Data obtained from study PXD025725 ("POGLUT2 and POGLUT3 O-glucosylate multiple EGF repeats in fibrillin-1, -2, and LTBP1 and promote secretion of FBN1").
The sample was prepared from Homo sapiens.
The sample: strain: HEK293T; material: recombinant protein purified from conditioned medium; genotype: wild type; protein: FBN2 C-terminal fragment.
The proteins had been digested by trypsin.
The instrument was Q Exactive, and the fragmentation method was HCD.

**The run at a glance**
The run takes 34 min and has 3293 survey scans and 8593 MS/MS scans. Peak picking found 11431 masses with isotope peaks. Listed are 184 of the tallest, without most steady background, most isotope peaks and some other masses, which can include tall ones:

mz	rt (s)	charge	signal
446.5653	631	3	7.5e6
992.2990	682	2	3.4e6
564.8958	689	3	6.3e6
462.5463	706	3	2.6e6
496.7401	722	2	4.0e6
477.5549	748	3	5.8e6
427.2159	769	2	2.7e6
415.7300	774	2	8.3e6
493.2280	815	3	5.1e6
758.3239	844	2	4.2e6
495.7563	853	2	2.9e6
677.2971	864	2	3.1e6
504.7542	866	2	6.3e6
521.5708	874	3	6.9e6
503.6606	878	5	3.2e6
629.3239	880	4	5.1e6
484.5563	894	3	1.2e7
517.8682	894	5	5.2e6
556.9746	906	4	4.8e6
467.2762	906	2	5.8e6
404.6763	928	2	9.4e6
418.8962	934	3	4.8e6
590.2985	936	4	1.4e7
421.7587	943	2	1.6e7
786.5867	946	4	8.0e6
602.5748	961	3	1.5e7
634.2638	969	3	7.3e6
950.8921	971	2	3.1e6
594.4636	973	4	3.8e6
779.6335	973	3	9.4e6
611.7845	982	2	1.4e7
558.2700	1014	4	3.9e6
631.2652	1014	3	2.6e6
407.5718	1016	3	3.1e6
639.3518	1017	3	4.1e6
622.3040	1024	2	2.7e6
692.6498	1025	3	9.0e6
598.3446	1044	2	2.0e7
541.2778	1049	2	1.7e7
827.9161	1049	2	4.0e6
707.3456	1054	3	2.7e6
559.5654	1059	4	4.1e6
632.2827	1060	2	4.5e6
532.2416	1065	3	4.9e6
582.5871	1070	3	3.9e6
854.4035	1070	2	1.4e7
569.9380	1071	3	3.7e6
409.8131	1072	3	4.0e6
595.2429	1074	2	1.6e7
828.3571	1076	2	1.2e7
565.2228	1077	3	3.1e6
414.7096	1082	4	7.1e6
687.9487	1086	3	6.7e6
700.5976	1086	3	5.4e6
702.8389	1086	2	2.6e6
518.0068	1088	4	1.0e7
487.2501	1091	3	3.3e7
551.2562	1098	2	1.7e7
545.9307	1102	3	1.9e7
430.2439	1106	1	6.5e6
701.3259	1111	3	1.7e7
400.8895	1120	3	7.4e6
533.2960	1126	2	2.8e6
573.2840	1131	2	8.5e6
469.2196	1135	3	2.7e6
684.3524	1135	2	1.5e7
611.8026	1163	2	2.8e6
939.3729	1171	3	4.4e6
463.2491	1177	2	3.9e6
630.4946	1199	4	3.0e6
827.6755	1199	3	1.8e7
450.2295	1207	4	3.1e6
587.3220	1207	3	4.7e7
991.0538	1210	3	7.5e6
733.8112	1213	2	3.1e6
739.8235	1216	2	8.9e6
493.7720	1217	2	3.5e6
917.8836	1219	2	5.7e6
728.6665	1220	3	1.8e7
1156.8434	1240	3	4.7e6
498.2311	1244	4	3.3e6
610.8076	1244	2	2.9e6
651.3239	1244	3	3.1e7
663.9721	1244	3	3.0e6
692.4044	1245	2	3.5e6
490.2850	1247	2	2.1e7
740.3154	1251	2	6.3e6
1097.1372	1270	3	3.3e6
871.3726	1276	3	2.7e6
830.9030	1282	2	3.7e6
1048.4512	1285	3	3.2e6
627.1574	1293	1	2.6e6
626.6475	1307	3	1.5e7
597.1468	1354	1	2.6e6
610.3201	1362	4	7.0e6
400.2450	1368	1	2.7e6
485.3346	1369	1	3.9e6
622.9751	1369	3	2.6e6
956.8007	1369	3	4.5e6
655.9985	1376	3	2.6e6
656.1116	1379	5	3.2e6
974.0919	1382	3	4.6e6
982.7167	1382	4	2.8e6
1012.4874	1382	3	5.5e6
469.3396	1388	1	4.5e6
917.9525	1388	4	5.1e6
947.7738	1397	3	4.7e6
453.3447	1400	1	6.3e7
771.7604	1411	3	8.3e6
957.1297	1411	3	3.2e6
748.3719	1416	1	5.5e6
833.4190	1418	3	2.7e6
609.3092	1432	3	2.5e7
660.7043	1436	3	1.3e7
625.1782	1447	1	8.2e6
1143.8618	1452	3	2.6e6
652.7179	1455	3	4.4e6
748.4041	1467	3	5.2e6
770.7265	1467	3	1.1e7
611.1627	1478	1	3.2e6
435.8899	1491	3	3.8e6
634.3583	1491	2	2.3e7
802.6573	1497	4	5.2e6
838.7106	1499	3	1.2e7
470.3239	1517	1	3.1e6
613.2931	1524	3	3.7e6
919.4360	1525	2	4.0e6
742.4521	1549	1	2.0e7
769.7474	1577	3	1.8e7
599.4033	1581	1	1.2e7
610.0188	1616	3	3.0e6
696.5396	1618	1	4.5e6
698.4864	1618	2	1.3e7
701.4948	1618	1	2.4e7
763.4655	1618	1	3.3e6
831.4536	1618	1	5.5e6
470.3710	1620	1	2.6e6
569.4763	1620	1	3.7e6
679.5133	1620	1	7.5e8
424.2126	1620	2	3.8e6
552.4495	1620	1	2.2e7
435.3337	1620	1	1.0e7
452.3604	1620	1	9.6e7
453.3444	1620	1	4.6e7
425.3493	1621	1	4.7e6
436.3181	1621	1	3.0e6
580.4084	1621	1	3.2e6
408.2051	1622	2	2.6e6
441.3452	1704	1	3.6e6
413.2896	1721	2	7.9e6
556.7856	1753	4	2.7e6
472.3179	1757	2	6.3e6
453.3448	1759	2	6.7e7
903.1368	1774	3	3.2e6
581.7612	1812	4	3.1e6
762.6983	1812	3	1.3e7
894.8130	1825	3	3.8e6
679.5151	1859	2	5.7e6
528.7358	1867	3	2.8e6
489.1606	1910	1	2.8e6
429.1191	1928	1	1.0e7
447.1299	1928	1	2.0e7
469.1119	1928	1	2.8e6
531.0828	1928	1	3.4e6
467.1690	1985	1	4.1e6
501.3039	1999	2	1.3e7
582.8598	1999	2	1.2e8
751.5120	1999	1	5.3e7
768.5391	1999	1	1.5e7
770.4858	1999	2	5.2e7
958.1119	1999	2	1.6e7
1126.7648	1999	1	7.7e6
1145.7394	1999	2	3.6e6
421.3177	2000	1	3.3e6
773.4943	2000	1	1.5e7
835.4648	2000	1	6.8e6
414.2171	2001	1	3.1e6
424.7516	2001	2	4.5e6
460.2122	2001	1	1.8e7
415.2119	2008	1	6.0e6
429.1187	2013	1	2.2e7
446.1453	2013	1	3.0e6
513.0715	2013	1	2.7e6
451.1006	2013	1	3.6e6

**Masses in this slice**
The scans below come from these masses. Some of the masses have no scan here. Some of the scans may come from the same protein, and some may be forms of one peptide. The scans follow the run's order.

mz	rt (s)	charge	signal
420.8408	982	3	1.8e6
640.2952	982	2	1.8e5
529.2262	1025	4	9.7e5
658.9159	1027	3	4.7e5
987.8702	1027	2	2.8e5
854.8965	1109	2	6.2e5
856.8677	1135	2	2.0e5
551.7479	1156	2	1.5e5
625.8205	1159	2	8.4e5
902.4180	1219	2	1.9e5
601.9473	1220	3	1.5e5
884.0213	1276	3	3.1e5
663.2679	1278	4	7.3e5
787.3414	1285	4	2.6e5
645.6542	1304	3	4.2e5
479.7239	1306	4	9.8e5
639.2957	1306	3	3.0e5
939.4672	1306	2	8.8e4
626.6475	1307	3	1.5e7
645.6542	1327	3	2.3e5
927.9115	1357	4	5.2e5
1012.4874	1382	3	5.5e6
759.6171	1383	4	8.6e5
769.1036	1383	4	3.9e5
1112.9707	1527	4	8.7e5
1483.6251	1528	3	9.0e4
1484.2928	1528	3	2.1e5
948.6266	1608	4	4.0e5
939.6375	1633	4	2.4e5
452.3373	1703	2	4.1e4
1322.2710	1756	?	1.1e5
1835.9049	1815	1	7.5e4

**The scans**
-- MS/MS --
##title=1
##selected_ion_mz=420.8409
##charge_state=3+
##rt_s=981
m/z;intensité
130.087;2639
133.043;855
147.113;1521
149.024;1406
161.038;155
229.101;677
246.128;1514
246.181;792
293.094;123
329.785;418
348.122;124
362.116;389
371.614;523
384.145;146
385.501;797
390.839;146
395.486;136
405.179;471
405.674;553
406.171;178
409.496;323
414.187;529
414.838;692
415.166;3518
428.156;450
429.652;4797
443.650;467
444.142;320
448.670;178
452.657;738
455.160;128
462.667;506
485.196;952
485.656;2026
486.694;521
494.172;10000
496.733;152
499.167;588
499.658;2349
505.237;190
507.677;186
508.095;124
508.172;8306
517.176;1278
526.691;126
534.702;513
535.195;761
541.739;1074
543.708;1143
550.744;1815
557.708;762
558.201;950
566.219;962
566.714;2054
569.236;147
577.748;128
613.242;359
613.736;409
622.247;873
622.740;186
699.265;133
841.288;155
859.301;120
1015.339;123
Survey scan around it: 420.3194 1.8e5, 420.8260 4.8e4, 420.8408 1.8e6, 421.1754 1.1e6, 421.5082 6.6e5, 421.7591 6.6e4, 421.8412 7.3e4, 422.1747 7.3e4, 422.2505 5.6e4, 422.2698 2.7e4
Candidates: none found

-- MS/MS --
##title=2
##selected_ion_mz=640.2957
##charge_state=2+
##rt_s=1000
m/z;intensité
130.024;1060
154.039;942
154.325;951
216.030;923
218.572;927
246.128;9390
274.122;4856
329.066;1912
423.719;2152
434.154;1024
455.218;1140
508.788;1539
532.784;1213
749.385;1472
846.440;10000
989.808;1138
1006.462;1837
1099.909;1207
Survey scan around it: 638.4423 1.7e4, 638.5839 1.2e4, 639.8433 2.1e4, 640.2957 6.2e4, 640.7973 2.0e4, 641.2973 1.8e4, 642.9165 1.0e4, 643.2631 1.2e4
Candidates:
#1 C[Carbamidomethyl]IC[Carbamidomethyl]PPGYE[Carbamidomethyl]VK - 30%
#2 C[Carbamidomethyl]IC[Carbamidomethyl]PPGYEVK[Carbamidomethyl] - 5%
What each peak is (best match): 246.128 a2; 274.122 b2; 423.719 y7^2+; 434.154 b3; 749.385 y6; 846.440 y7; 1006.462 y8

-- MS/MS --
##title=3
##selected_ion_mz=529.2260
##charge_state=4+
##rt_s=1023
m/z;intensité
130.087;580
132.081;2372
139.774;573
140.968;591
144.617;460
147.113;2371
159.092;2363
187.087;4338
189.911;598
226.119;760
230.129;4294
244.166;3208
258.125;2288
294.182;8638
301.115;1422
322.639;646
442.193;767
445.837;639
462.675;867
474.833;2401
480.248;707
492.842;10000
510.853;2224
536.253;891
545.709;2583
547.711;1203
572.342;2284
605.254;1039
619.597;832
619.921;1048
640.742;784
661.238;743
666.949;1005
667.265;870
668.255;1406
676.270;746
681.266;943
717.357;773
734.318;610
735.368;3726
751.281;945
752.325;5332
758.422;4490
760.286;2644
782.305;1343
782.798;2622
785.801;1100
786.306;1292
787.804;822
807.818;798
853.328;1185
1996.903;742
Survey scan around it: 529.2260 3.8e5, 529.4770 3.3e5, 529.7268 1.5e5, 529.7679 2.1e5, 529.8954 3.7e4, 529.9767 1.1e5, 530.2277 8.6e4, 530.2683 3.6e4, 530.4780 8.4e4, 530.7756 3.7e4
Candidates:
#1 AWNKPC[Carbamidomethyl]EPC[Carbamidomethyl]PTPGTADFK with a calcium ion in place of two protons (+37.947 Da); the site is not settled - 40%
What each peak is: 130.087 y1-NH3; 147.113 y1; 159.092 immonium W; 230.129 a2; 258.125 b2; 294.182 y2; 442.193 internal PGTAD; 462.675 b7^2+; 480.248 y4; 619.597 y16^3+; 681.266 b11-H2O^2+; 717.357 y7-H2O; 735.368 y7; 807.818 y14^2+

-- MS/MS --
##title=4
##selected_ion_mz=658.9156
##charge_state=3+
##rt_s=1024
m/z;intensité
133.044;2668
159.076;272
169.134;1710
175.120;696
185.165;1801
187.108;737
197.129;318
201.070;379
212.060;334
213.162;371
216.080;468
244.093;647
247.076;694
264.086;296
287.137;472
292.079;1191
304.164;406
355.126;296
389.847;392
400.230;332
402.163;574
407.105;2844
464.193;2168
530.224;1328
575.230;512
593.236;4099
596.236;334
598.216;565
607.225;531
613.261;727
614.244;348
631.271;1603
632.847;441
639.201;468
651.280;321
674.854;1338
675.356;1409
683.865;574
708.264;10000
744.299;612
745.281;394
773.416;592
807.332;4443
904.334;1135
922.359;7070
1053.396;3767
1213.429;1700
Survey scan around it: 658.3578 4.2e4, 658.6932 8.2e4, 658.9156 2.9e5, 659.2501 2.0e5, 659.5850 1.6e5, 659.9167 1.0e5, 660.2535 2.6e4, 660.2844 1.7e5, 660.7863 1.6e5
Candidates:
#1 ASQDQTMC[Carbamidomethyl]MDVDEC[Carbamidomethyl]ER - 99%
What each peak is: 133.044 immonium C(cam); 159.076 b2; 175.120 y1; 244.093 internal QD; 247.076 internal MD; 264.086 internal MC[Carbamidomethyl]-CO; 287.137 b3; 292.079 internal MC[Carbamidomethyl]; 304.164 y2; 402.163 b4; 407.105 internal C[Carbamidomethyl]MD; 464.193 y3; 530.224 b5; 575.230 y4-H2O; 593.236 y4; 598.216 y9-H2O^2+; 607.225 y9^2+; 613.261 b6-H2O; 614.244 b6-NH3; 631.271 b6; 708.264 y5; 744.299 b7-H2O; 745.281 b7-NH3; 807.332 y6; 904.334 b8-H2O; 922.359 y7; 1213.429 y9

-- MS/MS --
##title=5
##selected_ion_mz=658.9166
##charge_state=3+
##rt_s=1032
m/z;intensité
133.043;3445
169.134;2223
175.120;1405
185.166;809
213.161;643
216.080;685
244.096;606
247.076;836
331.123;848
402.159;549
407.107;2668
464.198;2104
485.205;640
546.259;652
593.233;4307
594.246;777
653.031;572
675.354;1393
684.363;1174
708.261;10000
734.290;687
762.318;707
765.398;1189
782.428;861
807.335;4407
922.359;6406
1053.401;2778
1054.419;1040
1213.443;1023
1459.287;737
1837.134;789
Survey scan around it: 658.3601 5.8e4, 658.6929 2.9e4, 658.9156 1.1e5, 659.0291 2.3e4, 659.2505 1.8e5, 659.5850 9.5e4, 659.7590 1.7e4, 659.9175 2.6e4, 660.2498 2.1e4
Same precursor as scan 4 and at about the same time. Shared peaks include scan 4's b4, y1, y3, y4, y5, y6, y7 and y9.
Candidates:
#1 ASQDQTMC[Carbamidomethyl]MDVDEC[Carbamidomethyl]ER - 99%
What each peak is: 133.043 immonium C(cam); 175.120 y1; 244.096 internal QD; 247.076 internal MD; 402.159 b4; 407.107 internal C[Carbamidomethyl]MD; 464.198 y3; 593.233 y4; 708.261 y5; 762.318 b7; 807.335 y6; 922.359 y7; 1053.401 y8; 1213.443 y9

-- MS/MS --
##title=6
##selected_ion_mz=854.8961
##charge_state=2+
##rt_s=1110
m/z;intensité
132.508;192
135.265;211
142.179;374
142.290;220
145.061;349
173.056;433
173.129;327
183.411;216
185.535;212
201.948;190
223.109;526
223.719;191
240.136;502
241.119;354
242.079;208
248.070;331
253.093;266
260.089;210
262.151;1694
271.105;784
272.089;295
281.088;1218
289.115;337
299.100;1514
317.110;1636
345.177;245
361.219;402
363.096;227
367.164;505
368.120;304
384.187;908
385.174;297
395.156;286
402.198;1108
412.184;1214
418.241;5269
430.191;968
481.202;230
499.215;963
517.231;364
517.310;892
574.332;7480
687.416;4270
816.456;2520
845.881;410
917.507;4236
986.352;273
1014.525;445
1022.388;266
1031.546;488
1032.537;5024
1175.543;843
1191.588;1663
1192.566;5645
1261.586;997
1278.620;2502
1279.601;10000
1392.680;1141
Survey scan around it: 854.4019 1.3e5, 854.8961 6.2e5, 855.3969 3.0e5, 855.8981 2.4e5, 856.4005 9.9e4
Candidates:
#1 GDGSLSC[Carbamidomethyl]N[Deamidated]TEIGVGVSR - 98%
What each peak is: 145.061 a2; 173.056 b2; 242.079 internal DGS-H2O; 248.070 internal SC[Carbamidomethyl]; 260.089 internal DGS; 262.151 y2; 289.115 a4; 299.100 b4-H2O; 317.110 b4; 345.177 internal GSLS; 361.219 y3; 363.096 internal SC[Carbamidomethyl]N[Deamidated]; 402.198 a5; 412.184 b5-H2O; 418.241 y4; 430.191 b5; 499.215 b6-H2O; 517.231 b6; 517.310 y5; 574.332 y6; 687.416 y7; 816.456 y8; 917.507 y9; 1014.525 y10-H2O; 1032.537 y10; 1175.543 y11-NH3; 1192.566 y11; 1261.586 y12-H2O; 1279.601 y12; 1392.680 y13

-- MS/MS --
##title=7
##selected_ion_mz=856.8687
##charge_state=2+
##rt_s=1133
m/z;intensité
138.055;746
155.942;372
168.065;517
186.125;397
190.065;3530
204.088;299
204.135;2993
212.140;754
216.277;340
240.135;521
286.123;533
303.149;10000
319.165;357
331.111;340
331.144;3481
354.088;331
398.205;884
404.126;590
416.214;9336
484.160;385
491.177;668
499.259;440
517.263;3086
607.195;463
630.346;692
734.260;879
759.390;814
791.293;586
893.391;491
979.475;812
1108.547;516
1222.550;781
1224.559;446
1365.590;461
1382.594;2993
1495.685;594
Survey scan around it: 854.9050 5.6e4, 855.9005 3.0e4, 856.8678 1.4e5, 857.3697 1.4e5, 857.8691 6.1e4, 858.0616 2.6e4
Candidates:
#1 [Carbamidomethyl]-C[Carbamidomethyl]LC[Carbamidomethyl]NEGYELTPDGK - 90%
What each peak is: 186.125 y2-H2O; 190.065 a1; 204.135 y2; 303.149 a2; 319.165 y3; 331.144 b2; 398.205 y4-H2O; 404.126 internal C[Carbamidomethyl]NE; 416.214 y4; 491.177 b3; 517.263 y5; 630.346 y6; 734.260 b5; 759.390 y7; 979.475 y9; 1222.550 y11; 1382.594 y12; 1495.685 y13

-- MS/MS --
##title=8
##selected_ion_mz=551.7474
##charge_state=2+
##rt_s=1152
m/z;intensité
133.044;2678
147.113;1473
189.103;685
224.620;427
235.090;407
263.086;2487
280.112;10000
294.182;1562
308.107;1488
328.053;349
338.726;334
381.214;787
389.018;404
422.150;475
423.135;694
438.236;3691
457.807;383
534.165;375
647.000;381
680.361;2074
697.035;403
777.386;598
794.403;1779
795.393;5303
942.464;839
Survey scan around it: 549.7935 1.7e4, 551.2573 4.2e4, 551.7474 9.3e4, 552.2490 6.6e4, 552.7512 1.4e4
Candidates:
#1 C[Carbamidomethyl]FN[Deamidated]EIGSFK - 99%
What each peak is: 133.044 a1; 147.113 y1; 280.112 a2; 294.182 y2; 308.107 b2; 381.214 y3; 423.135 b3; 438.236 y4; 534.165 b4-H2O; 680.361 y6; 777.386 y7-H2O; 795.393 y7; 942.464 y8

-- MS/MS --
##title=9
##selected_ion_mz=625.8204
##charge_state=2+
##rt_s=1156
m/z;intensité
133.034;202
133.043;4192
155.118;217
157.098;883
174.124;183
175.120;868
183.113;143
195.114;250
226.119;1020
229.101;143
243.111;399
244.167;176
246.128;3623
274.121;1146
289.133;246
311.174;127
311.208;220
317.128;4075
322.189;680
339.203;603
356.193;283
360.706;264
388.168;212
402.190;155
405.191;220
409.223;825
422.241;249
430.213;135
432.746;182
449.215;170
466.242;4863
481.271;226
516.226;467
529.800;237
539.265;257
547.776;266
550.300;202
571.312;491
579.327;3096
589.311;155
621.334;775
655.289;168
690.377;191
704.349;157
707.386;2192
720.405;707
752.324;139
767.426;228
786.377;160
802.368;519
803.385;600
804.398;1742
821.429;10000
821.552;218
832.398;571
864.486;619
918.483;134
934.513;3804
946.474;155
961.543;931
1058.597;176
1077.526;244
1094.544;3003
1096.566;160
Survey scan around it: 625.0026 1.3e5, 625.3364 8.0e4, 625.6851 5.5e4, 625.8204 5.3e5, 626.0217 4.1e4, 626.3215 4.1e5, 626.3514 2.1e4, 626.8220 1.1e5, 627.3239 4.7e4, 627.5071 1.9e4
Candidates:
#1 GVC[Carbamidomethyl]INQIGSFR - 99%
What each peak is: 133.043 immonium C(cam); 157.098 b2; 175.120 y1; 243.111 internal NQ; 246.128 internal C[Carbamidomethyl]I-CO; 274.121 internal C[Carbamidomethyl]I; 289.133 a3; 317.128 b3; 322.189 y2; 356.193 internal INQ; 388.168 internal C[Carbamidomethyl]IN; 409.223 y3; 430.213 b4; 449.215 y4-NH3; 466.242 y4; 516.226 internal C[Carbamidomethyl]INQ; 539.265 y9-NH3^2+; 547.776 y9^2+; 579.327 y5; 655.289 b6-NH3; 707.386 y6; 804.398 y7-NH3; 821.429 y7; 934.513 y8; 1077.526 y9-NH3; 1094.544 y9

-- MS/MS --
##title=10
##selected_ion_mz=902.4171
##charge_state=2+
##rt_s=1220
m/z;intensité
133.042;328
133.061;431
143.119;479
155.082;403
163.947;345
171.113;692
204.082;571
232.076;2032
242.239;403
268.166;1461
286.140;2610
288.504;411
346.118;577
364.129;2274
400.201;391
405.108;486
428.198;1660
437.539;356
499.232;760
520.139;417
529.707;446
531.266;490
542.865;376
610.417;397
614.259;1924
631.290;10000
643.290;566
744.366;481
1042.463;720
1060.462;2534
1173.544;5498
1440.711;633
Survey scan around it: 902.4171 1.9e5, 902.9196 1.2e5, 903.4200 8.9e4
Candidates:
#1 AVDIDEC[Carbamidomethyl]KEIPGIC[Carbamidomethyl]AN - 90%
What each peak is: 133.042 immonium C(cam); 133.061 y1; 143.119 a2; 155.082 internal PG; 171.113 b2; 204.082 internal C[Carbamidomethyl]A-CO; 232.076 internal C[Carbamidomethyl]A; 268.166 internal IPG; 286.140 b3; 346.118 y3-H2O; 364.129 y3; 405.108 internal DEC[Carbamidomethyl]; 428.198 internal PGIC[Carbamidomethyl]; 499.232 internal PGIC[Carbamidomethyl]A; 614.259 y6-NH3; 631.290 y6; 643.290 b6; 744.366 y7; 1042.463 b9-H2O; 1060.462 b9; 1173.544 b10; 1440.711 b13

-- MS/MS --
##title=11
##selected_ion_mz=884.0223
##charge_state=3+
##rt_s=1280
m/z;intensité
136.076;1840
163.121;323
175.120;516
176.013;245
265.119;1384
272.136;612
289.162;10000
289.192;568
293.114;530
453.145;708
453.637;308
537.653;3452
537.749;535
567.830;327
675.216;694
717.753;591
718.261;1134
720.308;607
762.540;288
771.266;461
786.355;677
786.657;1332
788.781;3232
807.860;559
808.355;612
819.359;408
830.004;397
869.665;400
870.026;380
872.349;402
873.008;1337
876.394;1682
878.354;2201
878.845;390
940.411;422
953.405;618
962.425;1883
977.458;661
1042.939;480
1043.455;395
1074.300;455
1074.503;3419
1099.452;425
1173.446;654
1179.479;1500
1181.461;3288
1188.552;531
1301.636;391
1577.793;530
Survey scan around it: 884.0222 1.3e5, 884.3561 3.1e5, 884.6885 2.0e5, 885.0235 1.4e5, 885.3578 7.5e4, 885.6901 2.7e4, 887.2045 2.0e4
Candidates:
#1 YEC[Carbamidomethyl]NC[Carbamidomethyl]PPDFQLNPTGVGC[Carbamidomethyl]VDNR with a calcium ion in place of two protons (+37.947 Da); the site is not settled - 90%
What each peak is: 136.076 immonium Y; 175.120 y1; 265.119 a2; 272.136 y2-NH3; 289.162 y2; 293.114 b2; 453.145 b3; 537.749 y10^2+; 720.308 y6; 786.657 y20^3+; 876.394 y8; 878.354 prec-NH3^3+; 953.405 y17-H2O^2+; 962.425 y17^2+; 977.458 y9; 1074.300 b8; 1074.503 y10; 1099.452 y19^2+; 1179.479 y20^2+; 1188.552 y11; 1301.636 y12

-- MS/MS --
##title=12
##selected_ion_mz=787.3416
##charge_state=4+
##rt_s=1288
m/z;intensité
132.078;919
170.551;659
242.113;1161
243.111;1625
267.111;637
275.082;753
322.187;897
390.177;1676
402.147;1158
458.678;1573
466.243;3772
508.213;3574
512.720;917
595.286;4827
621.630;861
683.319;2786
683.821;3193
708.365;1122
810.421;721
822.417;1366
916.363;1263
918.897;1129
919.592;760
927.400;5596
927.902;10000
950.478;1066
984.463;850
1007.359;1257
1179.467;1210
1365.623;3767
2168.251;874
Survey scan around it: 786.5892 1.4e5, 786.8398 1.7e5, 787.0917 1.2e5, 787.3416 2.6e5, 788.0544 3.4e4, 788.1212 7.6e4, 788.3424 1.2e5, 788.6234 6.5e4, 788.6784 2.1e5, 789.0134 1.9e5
Candidates:
#1 NC[Carbamidomethyl]IDTNEC[Carbamidomethyl]VALPGSC[Carbamidomethyl]SPGTC[Carbamidomethyl]QNLEGSFR at M+3 - 90%
What each peak is: 242.113 internal PGS; 243.111 internal QN; 275.082 b2; 322.187 y2; 402.147 internal PGSC[Carbamidomethyl]; 466.243 y4; 595.286 y5; 683.319 y12^2+; 683.821 y12^2+ isotope; 708.365 y6; 822.417 y7; 918.897 y17-NH3^2+; 927.400 y17^2+; 927.902 y17^2+ isotope; 950.478 y8; 1007.359 b8; 1365.623 y12

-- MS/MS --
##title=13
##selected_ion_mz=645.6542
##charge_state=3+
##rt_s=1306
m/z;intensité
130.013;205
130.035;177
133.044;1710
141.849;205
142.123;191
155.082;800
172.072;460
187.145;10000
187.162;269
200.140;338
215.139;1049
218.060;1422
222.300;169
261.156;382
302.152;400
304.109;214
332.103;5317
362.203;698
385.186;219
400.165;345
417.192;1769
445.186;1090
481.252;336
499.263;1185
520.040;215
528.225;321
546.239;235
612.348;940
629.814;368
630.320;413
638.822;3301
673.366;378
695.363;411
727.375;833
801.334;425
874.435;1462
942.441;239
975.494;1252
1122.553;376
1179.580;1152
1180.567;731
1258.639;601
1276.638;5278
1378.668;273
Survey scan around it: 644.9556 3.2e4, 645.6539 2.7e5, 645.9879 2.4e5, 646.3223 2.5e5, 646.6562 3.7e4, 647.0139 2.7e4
Candidates: no peptide assigned

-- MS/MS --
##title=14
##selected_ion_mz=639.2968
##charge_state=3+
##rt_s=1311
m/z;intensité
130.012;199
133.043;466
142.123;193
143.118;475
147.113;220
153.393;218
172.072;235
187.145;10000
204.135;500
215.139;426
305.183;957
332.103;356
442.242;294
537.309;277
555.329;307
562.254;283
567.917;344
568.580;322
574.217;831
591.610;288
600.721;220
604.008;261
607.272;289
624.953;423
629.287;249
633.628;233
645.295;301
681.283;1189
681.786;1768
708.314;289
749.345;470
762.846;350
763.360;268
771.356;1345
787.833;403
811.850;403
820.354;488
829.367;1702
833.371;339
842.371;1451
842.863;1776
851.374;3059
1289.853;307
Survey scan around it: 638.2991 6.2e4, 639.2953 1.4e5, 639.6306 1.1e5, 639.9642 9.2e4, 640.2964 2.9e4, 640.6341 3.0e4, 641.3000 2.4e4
Candidates:
#1 TIC[Carbamidomethyl]GNIPGFTFDIHTGK plus a calcium ion in place of two protons (+37.947 Da), site not determined - 90%
What each peak is: 133.043 immonium C(cam); 147.113 y1; 172.072 internal GN; 187.145 a2; 204.135 y2; 215.139 b2; 305.183 y3; 332.103 internal C[Carbamidomethyl]GN; 442.242 y4; 555.329 y5; 567.917 y15^3+; 629.287 y11^2+; 762.846 y14-NH3^2+; 771.356 y14^2+; 842.371 y15-H2O^2+; 842.863 y15-NH3^2+; 851.374 y15^2+

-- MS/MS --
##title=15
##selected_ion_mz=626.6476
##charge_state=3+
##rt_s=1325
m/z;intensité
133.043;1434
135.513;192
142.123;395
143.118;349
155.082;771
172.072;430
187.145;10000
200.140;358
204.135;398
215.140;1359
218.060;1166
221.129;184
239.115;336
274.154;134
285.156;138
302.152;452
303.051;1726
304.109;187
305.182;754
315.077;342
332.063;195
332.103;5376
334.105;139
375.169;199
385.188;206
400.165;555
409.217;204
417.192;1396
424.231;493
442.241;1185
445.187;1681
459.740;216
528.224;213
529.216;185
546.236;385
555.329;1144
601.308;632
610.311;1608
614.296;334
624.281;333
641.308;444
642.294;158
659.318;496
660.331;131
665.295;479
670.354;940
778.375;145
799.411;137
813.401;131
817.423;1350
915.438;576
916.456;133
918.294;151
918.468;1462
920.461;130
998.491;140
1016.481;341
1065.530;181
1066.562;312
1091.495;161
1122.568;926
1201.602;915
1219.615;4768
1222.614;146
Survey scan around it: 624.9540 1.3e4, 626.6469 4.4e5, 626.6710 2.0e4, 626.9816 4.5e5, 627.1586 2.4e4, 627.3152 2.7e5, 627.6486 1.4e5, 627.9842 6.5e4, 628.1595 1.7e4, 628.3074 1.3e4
Relative to scan 14, this peptide measures about 37.95 Da lighter. The peaks in common include scan 14's b2, y2, y3, y4 and y5. Moved by the same mass, divided by the ion's charge: that scan's y11^2+ to 610.311.
Candidates:
#1 TIC[Carbamidomethyl]GNIPGFTFDIHTGK - 99%
What each peak is: 133.043 immonium C(cam); 155.082 internal PG; 172.072 internal GN; 187.145 a2; 204.135 y2; 215.140 b2; 218.060 internal C[Carbamidomethyl]G; 239.115 internal HT; 285.156 internal GNI; 302.152 internal PGF; 305.182 y3; 332.103 internal C[Carbamidomethyl]GN; 375.169 b3; 409.217 y7^2+; 424.231 y4-H2O; 442.241 y4; 445.187 internal IC[Carbamidomethyl]GN; 459.740 y8^2+; 528.224 b5-H2O; 529.216 b5-NH3; 546.236 b5; 555.329 y5; 601.308 y11-H2O^2+; 610.311 y11^2+; 641.308 b6-H2O; 642.294 b6-NH3; 659.318 b6; 665.295 internal PGFTFD; 670.354 y6; 778.375 b14-H2O^2+; 799.411 y7-H2O; 813.401 b8; 817.423 y7; 918.468 y8; 1065.530 y9; 1122.568 y10; 1201.602 y11-H2O; 1219.615 y11

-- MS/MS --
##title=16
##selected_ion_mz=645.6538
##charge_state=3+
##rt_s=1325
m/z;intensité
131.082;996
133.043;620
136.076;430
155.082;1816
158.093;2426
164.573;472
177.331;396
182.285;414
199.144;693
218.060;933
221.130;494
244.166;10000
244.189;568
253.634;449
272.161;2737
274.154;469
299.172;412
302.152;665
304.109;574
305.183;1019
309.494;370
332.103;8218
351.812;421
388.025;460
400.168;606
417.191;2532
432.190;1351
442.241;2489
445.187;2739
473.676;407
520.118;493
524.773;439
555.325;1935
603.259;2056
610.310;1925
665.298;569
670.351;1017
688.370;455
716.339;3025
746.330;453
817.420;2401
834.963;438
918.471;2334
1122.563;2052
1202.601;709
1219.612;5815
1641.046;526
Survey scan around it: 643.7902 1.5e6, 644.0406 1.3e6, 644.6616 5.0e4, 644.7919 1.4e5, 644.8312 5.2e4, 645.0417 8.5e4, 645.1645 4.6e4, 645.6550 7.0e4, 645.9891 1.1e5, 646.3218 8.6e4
Compared with scan 15, the neutral mass is about 57.02 Da heavier. The peaks in common include that scan's y4, y5, y6, y7, y8, y10, y11 and y11^2+. Shifted by that mass: that scan's b2 to 272.161, b3 to 432.190, b5 to 603.259, b6 to 716.339.
Candidates:
#1 [Carbamidomethyl]-TIC[Carbamidomethyl]GNIPGFTFDIHTGK - 70%
What each peak is: 131.082 a1; 133.043 immonium C(cam); 155.082 internal PG; 218.060 internal C[Carbamidomethyl]G; 244.166 a2; 272.161 b2; 302.152 internal PGF; 305.183 y3; 332.103 internal C[Carbamidomethyl]GN; 432.190 b3; 442.241 y4; 445.187 internal IC[Carbamidomethyl]GN; 555.325 y5; 603.259 b5; 610.310 y11^2+; 665.298 internal PGFTFD; 670.351 y6; 716.339 b6; 817.420 y7; 918.471 y8; 1122.563 y10; 1202.601 y11-NH3; 1219.612 y11

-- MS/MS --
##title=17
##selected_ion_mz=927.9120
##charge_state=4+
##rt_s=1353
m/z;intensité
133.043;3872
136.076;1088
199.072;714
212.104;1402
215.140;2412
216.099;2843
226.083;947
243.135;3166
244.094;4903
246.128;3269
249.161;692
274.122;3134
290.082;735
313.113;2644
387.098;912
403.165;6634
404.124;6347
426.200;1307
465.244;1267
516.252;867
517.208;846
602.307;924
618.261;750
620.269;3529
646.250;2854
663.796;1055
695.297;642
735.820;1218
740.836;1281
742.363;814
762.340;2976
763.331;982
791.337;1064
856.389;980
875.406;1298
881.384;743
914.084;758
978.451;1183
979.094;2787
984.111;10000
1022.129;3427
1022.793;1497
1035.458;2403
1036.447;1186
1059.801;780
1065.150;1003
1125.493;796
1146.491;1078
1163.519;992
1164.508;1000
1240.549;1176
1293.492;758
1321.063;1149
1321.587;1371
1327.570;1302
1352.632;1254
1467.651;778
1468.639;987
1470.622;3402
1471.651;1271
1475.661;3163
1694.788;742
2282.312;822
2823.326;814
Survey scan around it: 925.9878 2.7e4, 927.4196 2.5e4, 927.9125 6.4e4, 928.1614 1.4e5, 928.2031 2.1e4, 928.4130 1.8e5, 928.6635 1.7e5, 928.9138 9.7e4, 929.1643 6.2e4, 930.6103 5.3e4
Candidates:
#1 NEC[Carbamidomethyl]LEIPNVC[Carbamidomethyl]SHGLC[Carbamidomethyl]VDLQGSYQC[Carbamidomethyl]IC[Carbamidomethyl]HNGFK - 99%
What each peak is: 133.043 immonium C(cam); 136.076 immonium Y; 212.104 internal PN; 215.140 internal LE-CO; 216.099 a2; 226.083 b2-H2O; 243.135 internal LE; 244.094 b2; 246.128 internal C[Carbamidomethyl]L-CO; 274.122 internal C[Carbamidomethyl]L; 290.082 internal EC[Carbamidomethyl]; 387.098 b3-NH3; 403.165 internal EC[Carbamidomethyl]L; 404.124 b3; 465.244 y4; 516.252 internal C[Carbamidomethyl]LEI; 517.208 b4; 602.307 y5; 618.261 a5; 646.250 b5; 663.796 y10^2+; 695.297 internal PNVC[Carbamidomethyl]SH; 735.820 y12^2+; 762.340 y6; 791.337 y13-NH3^2+; 856.389 b7; 875.406 y7; 984.111 y25^3+; 1035.458 y8; 1146.491 y9-NH3; 1163.519 y9; 1240.549 y21^2+; 1470.622 y12; 1475.661 y25^2+

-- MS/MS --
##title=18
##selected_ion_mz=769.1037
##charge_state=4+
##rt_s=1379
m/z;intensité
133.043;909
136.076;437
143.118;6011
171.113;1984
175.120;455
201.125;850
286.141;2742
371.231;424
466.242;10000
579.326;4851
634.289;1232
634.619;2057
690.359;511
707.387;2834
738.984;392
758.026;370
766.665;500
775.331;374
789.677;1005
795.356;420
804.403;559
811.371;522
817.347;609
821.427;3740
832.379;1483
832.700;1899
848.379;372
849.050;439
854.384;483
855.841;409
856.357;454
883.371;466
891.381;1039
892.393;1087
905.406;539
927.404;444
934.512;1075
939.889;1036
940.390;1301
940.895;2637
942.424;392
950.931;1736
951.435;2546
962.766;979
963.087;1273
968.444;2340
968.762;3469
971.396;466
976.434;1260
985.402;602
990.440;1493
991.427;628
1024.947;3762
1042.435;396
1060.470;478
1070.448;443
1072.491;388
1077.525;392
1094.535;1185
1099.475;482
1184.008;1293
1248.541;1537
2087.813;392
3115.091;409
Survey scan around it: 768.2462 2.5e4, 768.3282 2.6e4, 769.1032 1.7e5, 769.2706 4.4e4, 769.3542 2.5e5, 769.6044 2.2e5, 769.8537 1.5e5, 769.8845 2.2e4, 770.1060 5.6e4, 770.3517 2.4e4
Candidates: no peptide assigned

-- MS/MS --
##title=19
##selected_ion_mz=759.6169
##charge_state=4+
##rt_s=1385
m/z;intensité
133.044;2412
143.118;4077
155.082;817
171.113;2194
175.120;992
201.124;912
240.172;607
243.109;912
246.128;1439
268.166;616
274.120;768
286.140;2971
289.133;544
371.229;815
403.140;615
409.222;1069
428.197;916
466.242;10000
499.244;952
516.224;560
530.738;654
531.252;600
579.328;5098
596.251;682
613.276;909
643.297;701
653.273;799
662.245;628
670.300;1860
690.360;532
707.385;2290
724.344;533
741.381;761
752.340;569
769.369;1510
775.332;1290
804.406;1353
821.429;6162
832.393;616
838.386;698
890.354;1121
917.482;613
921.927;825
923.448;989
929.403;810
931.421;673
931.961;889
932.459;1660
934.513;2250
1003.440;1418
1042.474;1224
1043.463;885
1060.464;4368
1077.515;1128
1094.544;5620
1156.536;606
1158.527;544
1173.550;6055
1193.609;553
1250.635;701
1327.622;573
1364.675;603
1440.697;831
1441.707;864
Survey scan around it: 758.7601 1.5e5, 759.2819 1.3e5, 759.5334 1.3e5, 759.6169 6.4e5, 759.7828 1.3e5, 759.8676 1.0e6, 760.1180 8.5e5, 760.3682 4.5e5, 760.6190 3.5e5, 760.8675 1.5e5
Compared with scan 10, this peptide measures about 1231.62 Da heavier. Recurring here: that scan's b2, b3, b6, b9, b10 and b13. Moved by the same mass: scan 10's y1 to 1364.675 (y12 here).
Candidates:
#1 AVDIDEC[Carbamidomethyl]KEIPGIC[Carbamidomethyl]ANGVC[Carbamidomethyl]INQIGSFR - 99%
What each peak is: 133.044 immonium C(cam); 143.118 a2; 155.082 internal PG; 171.113 b2; 175.120 y1; 243.109 internal NQ; 268.166 internal IPG; 286.140 b3; 289.133 internal C[Carbamidomethyl]K; 371.229 internal KEI; 403.140 internal C[Carbamidomethyl]ANG; 409.222 y3; 428.197 internal PGIC[Carbamidomethyl]; 466.242 y4; 516.224 internal C[Carbamidomethyl]INQ; 530.738 b9^2+; 579.328 y5; 613.276 internal PGIC[Carbamidomethyl]AN; 643.297 b6; 690.360 y6-NH3; 707.385 y6; 804.406 y7-NH3; 821.429 y7; 917.482 y8-NH3; 921.927 b17^2+; 923.448 y17-NH3^2+; 931.421 b8; 931.961 y17^2+; 932.459 y17^2+ isotope; 934.513 y8; 1042.474 b19-H2O^2+; 1060.464 b9; 1077.515 y9-NH3; 1094.544 y9; 1173.550 b10; 1193.609 y10; 1250.635 y11; 1327.622 b12; 1364.675 y12; 1440.697 b13; 1441.707 b13 isotope

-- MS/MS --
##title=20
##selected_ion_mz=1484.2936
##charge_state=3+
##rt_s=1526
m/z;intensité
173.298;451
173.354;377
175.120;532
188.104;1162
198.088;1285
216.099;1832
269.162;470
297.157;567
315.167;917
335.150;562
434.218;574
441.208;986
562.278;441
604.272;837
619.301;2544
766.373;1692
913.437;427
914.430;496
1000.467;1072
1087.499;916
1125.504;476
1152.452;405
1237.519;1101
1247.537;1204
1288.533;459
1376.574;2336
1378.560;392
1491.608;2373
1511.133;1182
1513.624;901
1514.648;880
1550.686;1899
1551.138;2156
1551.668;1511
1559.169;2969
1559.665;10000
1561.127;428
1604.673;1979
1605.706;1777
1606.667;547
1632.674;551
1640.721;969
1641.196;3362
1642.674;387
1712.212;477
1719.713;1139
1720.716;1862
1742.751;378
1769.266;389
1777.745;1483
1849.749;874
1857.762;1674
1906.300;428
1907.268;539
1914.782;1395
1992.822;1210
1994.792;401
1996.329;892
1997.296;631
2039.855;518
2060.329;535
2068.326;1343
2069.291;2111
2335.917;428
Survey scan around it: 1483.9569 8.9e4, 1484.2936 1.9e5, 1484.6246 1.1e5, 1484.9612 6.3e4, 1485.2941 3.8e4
Candidates:
#1 NTVGSYNC[Carbamidomethyl]LC[Carbamidomethyl]YPGFELTHN[Deamidated]NDC[Carbamidomethyl]LDIDEC[Carbamidomethyl]SSFFGQVC[Carbamidomethyl]R at M+1 - 55%
#2 NTVGSYNC[Carbamidomethyl]LC[Carbamidomethyl]YPGFELTHNN[Deamidated]DC[Carbamidomethyl]LDIDEC[Carbamidomethyl]SSFFGQVC[Carbamidomethyl]R at M+1 - 35%
What each peak is (best match): 175.120 y1; 188.104 a2; 198.088 b2-H2O; 216.099 b2; 297.157 b3-H2O; 315.167 b3; 335.150 y2; 434.218 y3; 441.208 b5-H2O; 562.278 y4; 604.272 b6-H2O; 619.301 y5; 766.373 y6; 913.437 y7; 1000.467 y8; 1087.499 y9; 1152.452 b10-NH3; 1247.537 y10; 1376.574 y11; 1491.608 y12; 1511.133 y25^2+; 1551.138 y26-NH3^2+; 1559.665 y26^2+; 1604.673 y13; 1632.674 y27-NH3^2+; 1641.196 y27^2+; 1712.212 y28-H2O^2+; 1719.713 y14; 1720.716 y14 isotope; 1777.745 y29^2+; 1857.762 y30^2+; 1907.268 b32-H2O^2+; 1914.782 y31^2+; 1992.822 y16; 1996.329 y32^2+; 2039.855 y33^2+; 2068.326 y34^2+

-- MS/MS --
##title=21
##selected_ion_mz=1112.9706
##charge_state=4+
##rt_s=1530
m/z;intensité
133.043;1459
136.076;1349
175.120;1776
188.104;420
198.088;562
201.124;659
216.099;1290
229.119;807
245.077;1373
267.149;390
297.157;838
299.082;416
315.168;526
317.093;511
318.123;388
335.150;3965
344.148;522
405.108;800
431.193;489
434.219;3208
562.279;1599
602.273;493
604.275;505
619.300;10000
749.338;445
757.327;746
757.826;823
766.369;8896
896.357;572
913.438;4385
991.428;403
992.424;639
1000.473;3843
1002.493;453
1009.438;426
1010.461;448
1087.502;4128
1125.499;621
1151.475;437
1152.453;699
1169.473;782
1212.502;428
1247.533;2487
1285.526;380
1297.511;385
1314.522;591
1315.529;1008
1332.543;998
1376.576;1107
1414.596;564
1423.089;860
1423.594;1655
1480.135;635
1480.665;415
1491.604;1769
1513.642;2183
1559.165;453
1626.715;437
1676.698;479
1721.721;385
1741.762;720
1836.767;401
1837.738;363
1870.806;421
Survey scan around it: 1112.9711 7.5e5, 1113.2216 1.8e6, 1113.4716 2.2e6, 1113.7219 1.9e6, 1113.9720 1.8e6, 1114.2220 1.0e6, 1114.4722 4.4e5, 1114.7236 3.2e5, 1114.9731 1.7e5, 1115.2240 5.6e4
Candidates:
#1 NTVGSYNC[Carbamidomethyl]LC[Carbamidomethyl]YPGFELTHNNDC[Carbamidomethyl]LDIDEC[Carbamidomethyl]SSFFGQVC[Carbamidomethyl]R - 99%
What each peak is: 133.043 immonium C(cam); 136.076 immonium Y; 175.120 y1; 188.104 a2; 198.088 b2-H2O; 201.124 internal TV; 216.099 b2; 229.119 internal LD; 245.077 internal DE; 297.157 b3-H2O; 315.168 b3; 318.123 y2-NH3; 335.150 y2; 344.148 internal DID; 405.108 internal DEC[Carbamidomethyl]; 431.193 internal PGFE; 434.219 y3; 562.279 y4; 602.273 y5-NH3; 604.275 b6-H2O; 619.300 y5; 749.338 y6-NH3; 766.369 y6; 896.357 b8; 913.438 y7; 991.428 b9-H2O; 992.424 b9-NH3; 1000.473 y8; 1009.438 b9; 1087.502 y9; 1152.453 b10-NH3; 1169.473 b10; 1247.533 y10; 1314.522 b11-H2O; 1332.543 b11; 1376.576 y11; 1423.089 b24^2+; 1423.594 b24^2+ isotope; 1491.604 y12; 1559.165 y26^2+

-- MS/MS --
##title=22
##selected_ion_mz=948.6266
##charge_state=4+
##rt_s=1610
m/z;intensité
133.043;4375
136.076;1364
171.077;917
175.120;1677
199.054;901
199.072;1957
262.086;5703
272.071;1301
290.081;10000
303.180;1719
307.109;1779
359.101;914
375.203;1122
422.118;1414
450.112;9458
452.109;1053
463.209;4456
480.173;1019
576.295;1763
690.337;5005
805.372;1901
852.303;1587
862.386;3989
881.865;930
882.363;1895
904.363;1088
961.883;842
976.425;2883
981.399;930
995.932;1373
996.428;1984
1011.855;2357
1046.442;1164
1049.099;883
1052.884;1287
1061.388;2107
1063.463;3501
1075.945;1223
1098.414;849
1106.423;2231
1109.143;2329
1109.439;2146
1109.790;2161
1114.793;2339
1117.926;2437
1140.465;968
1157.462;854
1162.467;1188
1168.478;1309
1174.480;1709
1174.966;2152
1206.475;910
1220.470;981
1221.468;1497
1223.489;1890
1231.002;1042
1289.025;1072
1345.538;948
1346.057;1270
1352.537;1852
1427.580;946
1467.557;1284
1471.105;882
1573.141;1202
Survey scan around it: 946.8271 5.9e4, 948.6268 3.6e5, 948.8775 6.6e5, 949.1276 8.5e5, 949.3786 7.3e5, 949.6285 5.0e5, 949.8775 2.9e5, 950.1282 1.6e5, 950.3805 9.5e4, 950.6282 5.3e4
Candidates:
#1 C[Carbamidomethyl]EC[Carbamidomethyl]PTGFSYNDLLLVC[Carbamidomethyl]EDIDEC[Carbamidomethyl]SNGDNLC[Carbamidomethyl]QR, carrying a calcium ion in place of two protons (+37.947 Da) at an undetermined site - 90%
What each peak is: 133.043 a1; 136.076 immonium Y; 175.120 y1; 262.086 a2; 272.071 b2-H2O; 290.081 b2; 303.180 y2; 422.118 a3; 450.112 b3; 463.209 y3; 480.173 internal SYND; 576.295 y4; 690.337 y5; 805.372 y6; 852.303 b7; 862.386 y7; 976.425 y8; 1011.855 y16^2+; 1046.442 y9-NH3; 1052.884 y17-NH3^2+; 1061.388 y17^2+; 1063.463 y9; 1117.926 y18^2+; 1174.480 y19^2+; 1206.475 y10-NH3; 1223.489 y10; 1231.002 y20^2+; 1345.538 y22^2+; 1352.537 y11

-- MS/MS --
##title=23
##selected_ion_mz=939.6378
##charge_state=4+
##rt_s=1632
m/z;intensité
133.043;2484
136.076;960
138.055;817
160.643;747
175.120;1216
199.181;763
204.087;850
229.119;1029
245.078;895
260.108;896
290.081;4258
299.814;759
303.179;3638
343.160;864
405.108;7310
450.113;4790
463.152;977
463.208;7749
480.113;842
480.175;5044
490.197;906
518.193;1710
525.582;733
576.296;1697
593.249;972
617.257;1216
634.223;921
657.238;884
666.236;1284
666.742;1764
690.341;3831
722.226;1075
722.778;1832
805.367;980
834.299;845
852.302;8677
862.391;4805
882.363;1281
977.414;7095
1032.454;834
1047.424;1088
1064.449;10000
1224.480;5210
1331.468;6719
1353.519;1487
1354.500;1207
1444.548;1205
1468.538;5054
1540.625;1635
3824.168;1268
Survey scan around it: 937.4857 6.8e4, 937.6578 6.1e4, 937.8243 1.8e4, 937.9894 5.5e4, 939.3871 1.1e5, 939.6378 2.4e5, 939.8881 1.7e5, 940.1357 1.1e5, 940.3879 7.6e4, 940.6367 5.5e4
Candidates:
#1 C[Carbamidomethyl]EC[Carbamidomethyl]PTGFSYNDLLLVC[Carbamidomethyl]EDIDEC[Carbamidomethyl]SN[Deamidated]GDNLC[Carbamidomethyl]QR at M+1 - 90%
What each peak is: 133.043 a1; 136.076 immonium Y; 175.120 y1; 229.119 internal DL; 245.078 internal ED; 260.108 internal VC[Carbamidomethyl]; 290.081 b2; 303.179 y2; 343.160 internal NDL; 405.108 internal C[Carbamidomethyl]ED; 450.113 b3; 463.208 y3; 480.175 internal SYND; 518.193 internal C[Carbamidomethyl]EDI; 576.296 y4; 690.341 y5; 805.367 y6; 834.299 b7-H2O; 852.302 b7; 862.391 y7; 977.414 y8; 1047.424 y9-NH3; 1064.449 y9; 1224.480 y10; 1331.468 b11; 1353.519 y11; 1444.548 b12; 1468.538 y12; 1540.625 b13-NH3

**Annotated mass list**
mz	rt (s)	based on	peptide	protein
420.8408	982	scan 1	unknown	-
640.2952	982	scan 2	C[Carbamidomethyl]IC[Carbamidomethyl]PPGYE[Carbamidomethyl]VK (only a guess)	FBN2, if the peptide is right
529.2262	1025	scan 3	AWNKPC[Carbamidomethyl]EPC[Carbamidomethyl]PTPGTADFK, carrying a calcium ion in place of two protons (+37.947 Da) at an undetermined site (only a guess)	FBN2, if the peptide is right
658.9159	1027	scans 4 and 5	ASQDQTMC[Carbamidomethyl]MDVDEC[Carbamidomethyl]ER	FBN2
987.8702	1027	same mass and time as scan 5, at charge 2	ASQDQTMC[Carbamidomethyl]MDVDEC[Carbamidomethyl]ER	FBN2
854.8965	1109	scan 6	GDGSLSC[Carbamidomethyl]N[Deamidated]TEIGVGVSR	FBN2
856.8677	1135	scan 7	[Carbamidomethyl]-C[Carbamidomethyl]LC[Carbamidomethyl]NEGYELTPDGK	FBN2
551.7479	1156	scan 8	C[Carbamidomethyl]FN[Deamidated]EIGSFK	FBN2
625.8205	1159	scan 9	GVC[Carbamidomethyl]INQIGSFR	FBN2
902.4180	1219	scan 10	AVDIDEC[Carbamidomethyl]KEIPGIC[Carbamidomethyl]AN	FBN2
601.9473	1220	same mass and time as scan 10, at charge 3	AVDIDEC[Carbamidomethyl]KEIPGIC[Carbamidomethyl]AN	FBN2
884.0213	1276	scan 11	YEC[Carbamidomethyl]NC[Carbamidomethyl]PPDFQLNPTGVGC[Carbamidomethyl]VDNR with a calcium ion in place of two protons (+37.947 Da); the site is not settled	FBN2
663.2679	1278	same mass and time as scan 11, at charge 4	YEC[Carbamidomethyl]NC[Carbamidomethyl]PPDFQLNPTGVGC[Carbamidomethyl]VDNR + a calcium ion in place of two protons (+37.947 Da) (site open)	FBN2
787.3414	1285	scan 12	NC[Carbamidomethyl]IDTNEC[Carbamidomethyl]VALPGSC[Carbamidomethyl]SPGTC[Carbamidomethyl]QNLEGSFR at M+3	FBN2
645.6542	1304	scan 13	unknown	-
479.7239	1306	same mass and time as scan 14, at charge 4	TIC[Carbamidomethyl]GNIPGFTFDIHTGK and a calcium ion in place of two protons (+37.947 Da), position not fixed by the fragments	FBN2
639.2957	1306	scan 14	TIC[Carbamidomethyl]GNIPGFTFDIHTGK with a calcium ion in place of two protons (+37.947 Da) (unlocalised)	FBN2
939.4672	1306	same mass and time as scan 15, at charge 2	TIC[Carbamidomethyl]GNIPGFTFDIHTGK	FBN2
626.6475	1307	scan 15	TIC[Carbamidomethyl]GNIPGFTFDIHTGK	FBN2
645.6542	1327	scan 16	[Carbamidomethyl]-TIC[Carbamidomethyl]GNIPGFTFDIHTGK (uncertain)	FBN2, if the peptide is right
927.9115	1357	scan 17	NEC[Carbamidomethyl]LEIPNVC[Carbamidomethyl]SHGLC[Carbamidomethyl]VDLQGSYQC[Carbamidomethyl]IC[Carbamidomethyl]HNGFK	FBN2
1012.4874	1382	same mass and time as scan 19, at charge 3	AVDIDEC[Carbamidomethyl]KEIPGIC[Carbamidomethyl]ANGVC[Carbamidomethyl]INQIGSFR	FBN2
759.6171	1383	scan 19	AVDIDEC[Carbamidomethyl]KEIPGIC[Carbamidomethyl]ANGVC[Carbamidomethyl]INQIGSFR	FBN2
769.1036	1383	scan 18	unknown	-
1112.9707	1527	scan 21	NTVGSYNC[Carbamidomethyl]LC[Carbamidomethyl]YPGFELTHNNDC[Carbamidomethyl]LDIDEC[Carbamidomethyl]SSFFGQVC[Carbamidomethyl]R	FBN2
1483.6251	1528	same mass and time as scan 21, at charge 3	NTVGSYNC[Carbamidomethyl]LC[Carbamidomethyl]YPGFELTHNNDC[Carbamidomethyl]LDIDEC[Carbamidomethyl]SSFFGQVC[Carbamidomethyl]R	FBN2
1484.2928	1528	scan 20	NTVGSYNC[Carbamidomethyl]LC[Carbamidomethyl]YPGFELTHN[Deamidated]NDC[Carbamidomethyl]LDIDEC[Carbamidomethyl]SSFFGQVC[Carbamidomethyl]R at M+1 (uncertain)	FBN2
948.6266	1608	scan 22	C[Carbamidomethyl]EC[Carbamidomethyl]PTGFSYNDLLLVC[Carbamidomethyl]EDIDEC[Carbamidomethyl]SNGDNLC[Carbamidomethyl]QR with a calcium ion in place of two protons (+37.947 Da) (unlocalised)	FBN2
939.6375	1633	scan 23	C[Carbamidomethyl]EC[Carbamidomethyl]PTGFSYNDLLLVC[Carbamidomethyl]EDIDEC[Carbamidomethyl]SN[Deamidated]GDNLC[Carbamidomethyl]QR at M+1	FBN2
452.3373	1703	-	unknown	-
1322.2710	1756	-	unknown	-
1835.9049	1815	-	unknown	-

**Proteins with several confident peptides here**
- Scans 4, 5, 6, 7, 8, 9, 10, 11, 12, 14, 15, 17, 19, 20, 21, 22 and 23: 13 peptides of Fibrillin-2 (FBN2, P35556). These scans cover residues 1554-1575, 1587-1603, 1789-1863, 1894-1940, 1950-1986 and 1990-2040 of its 2912 residues. Scans 2, 3 and 16 may belong here too.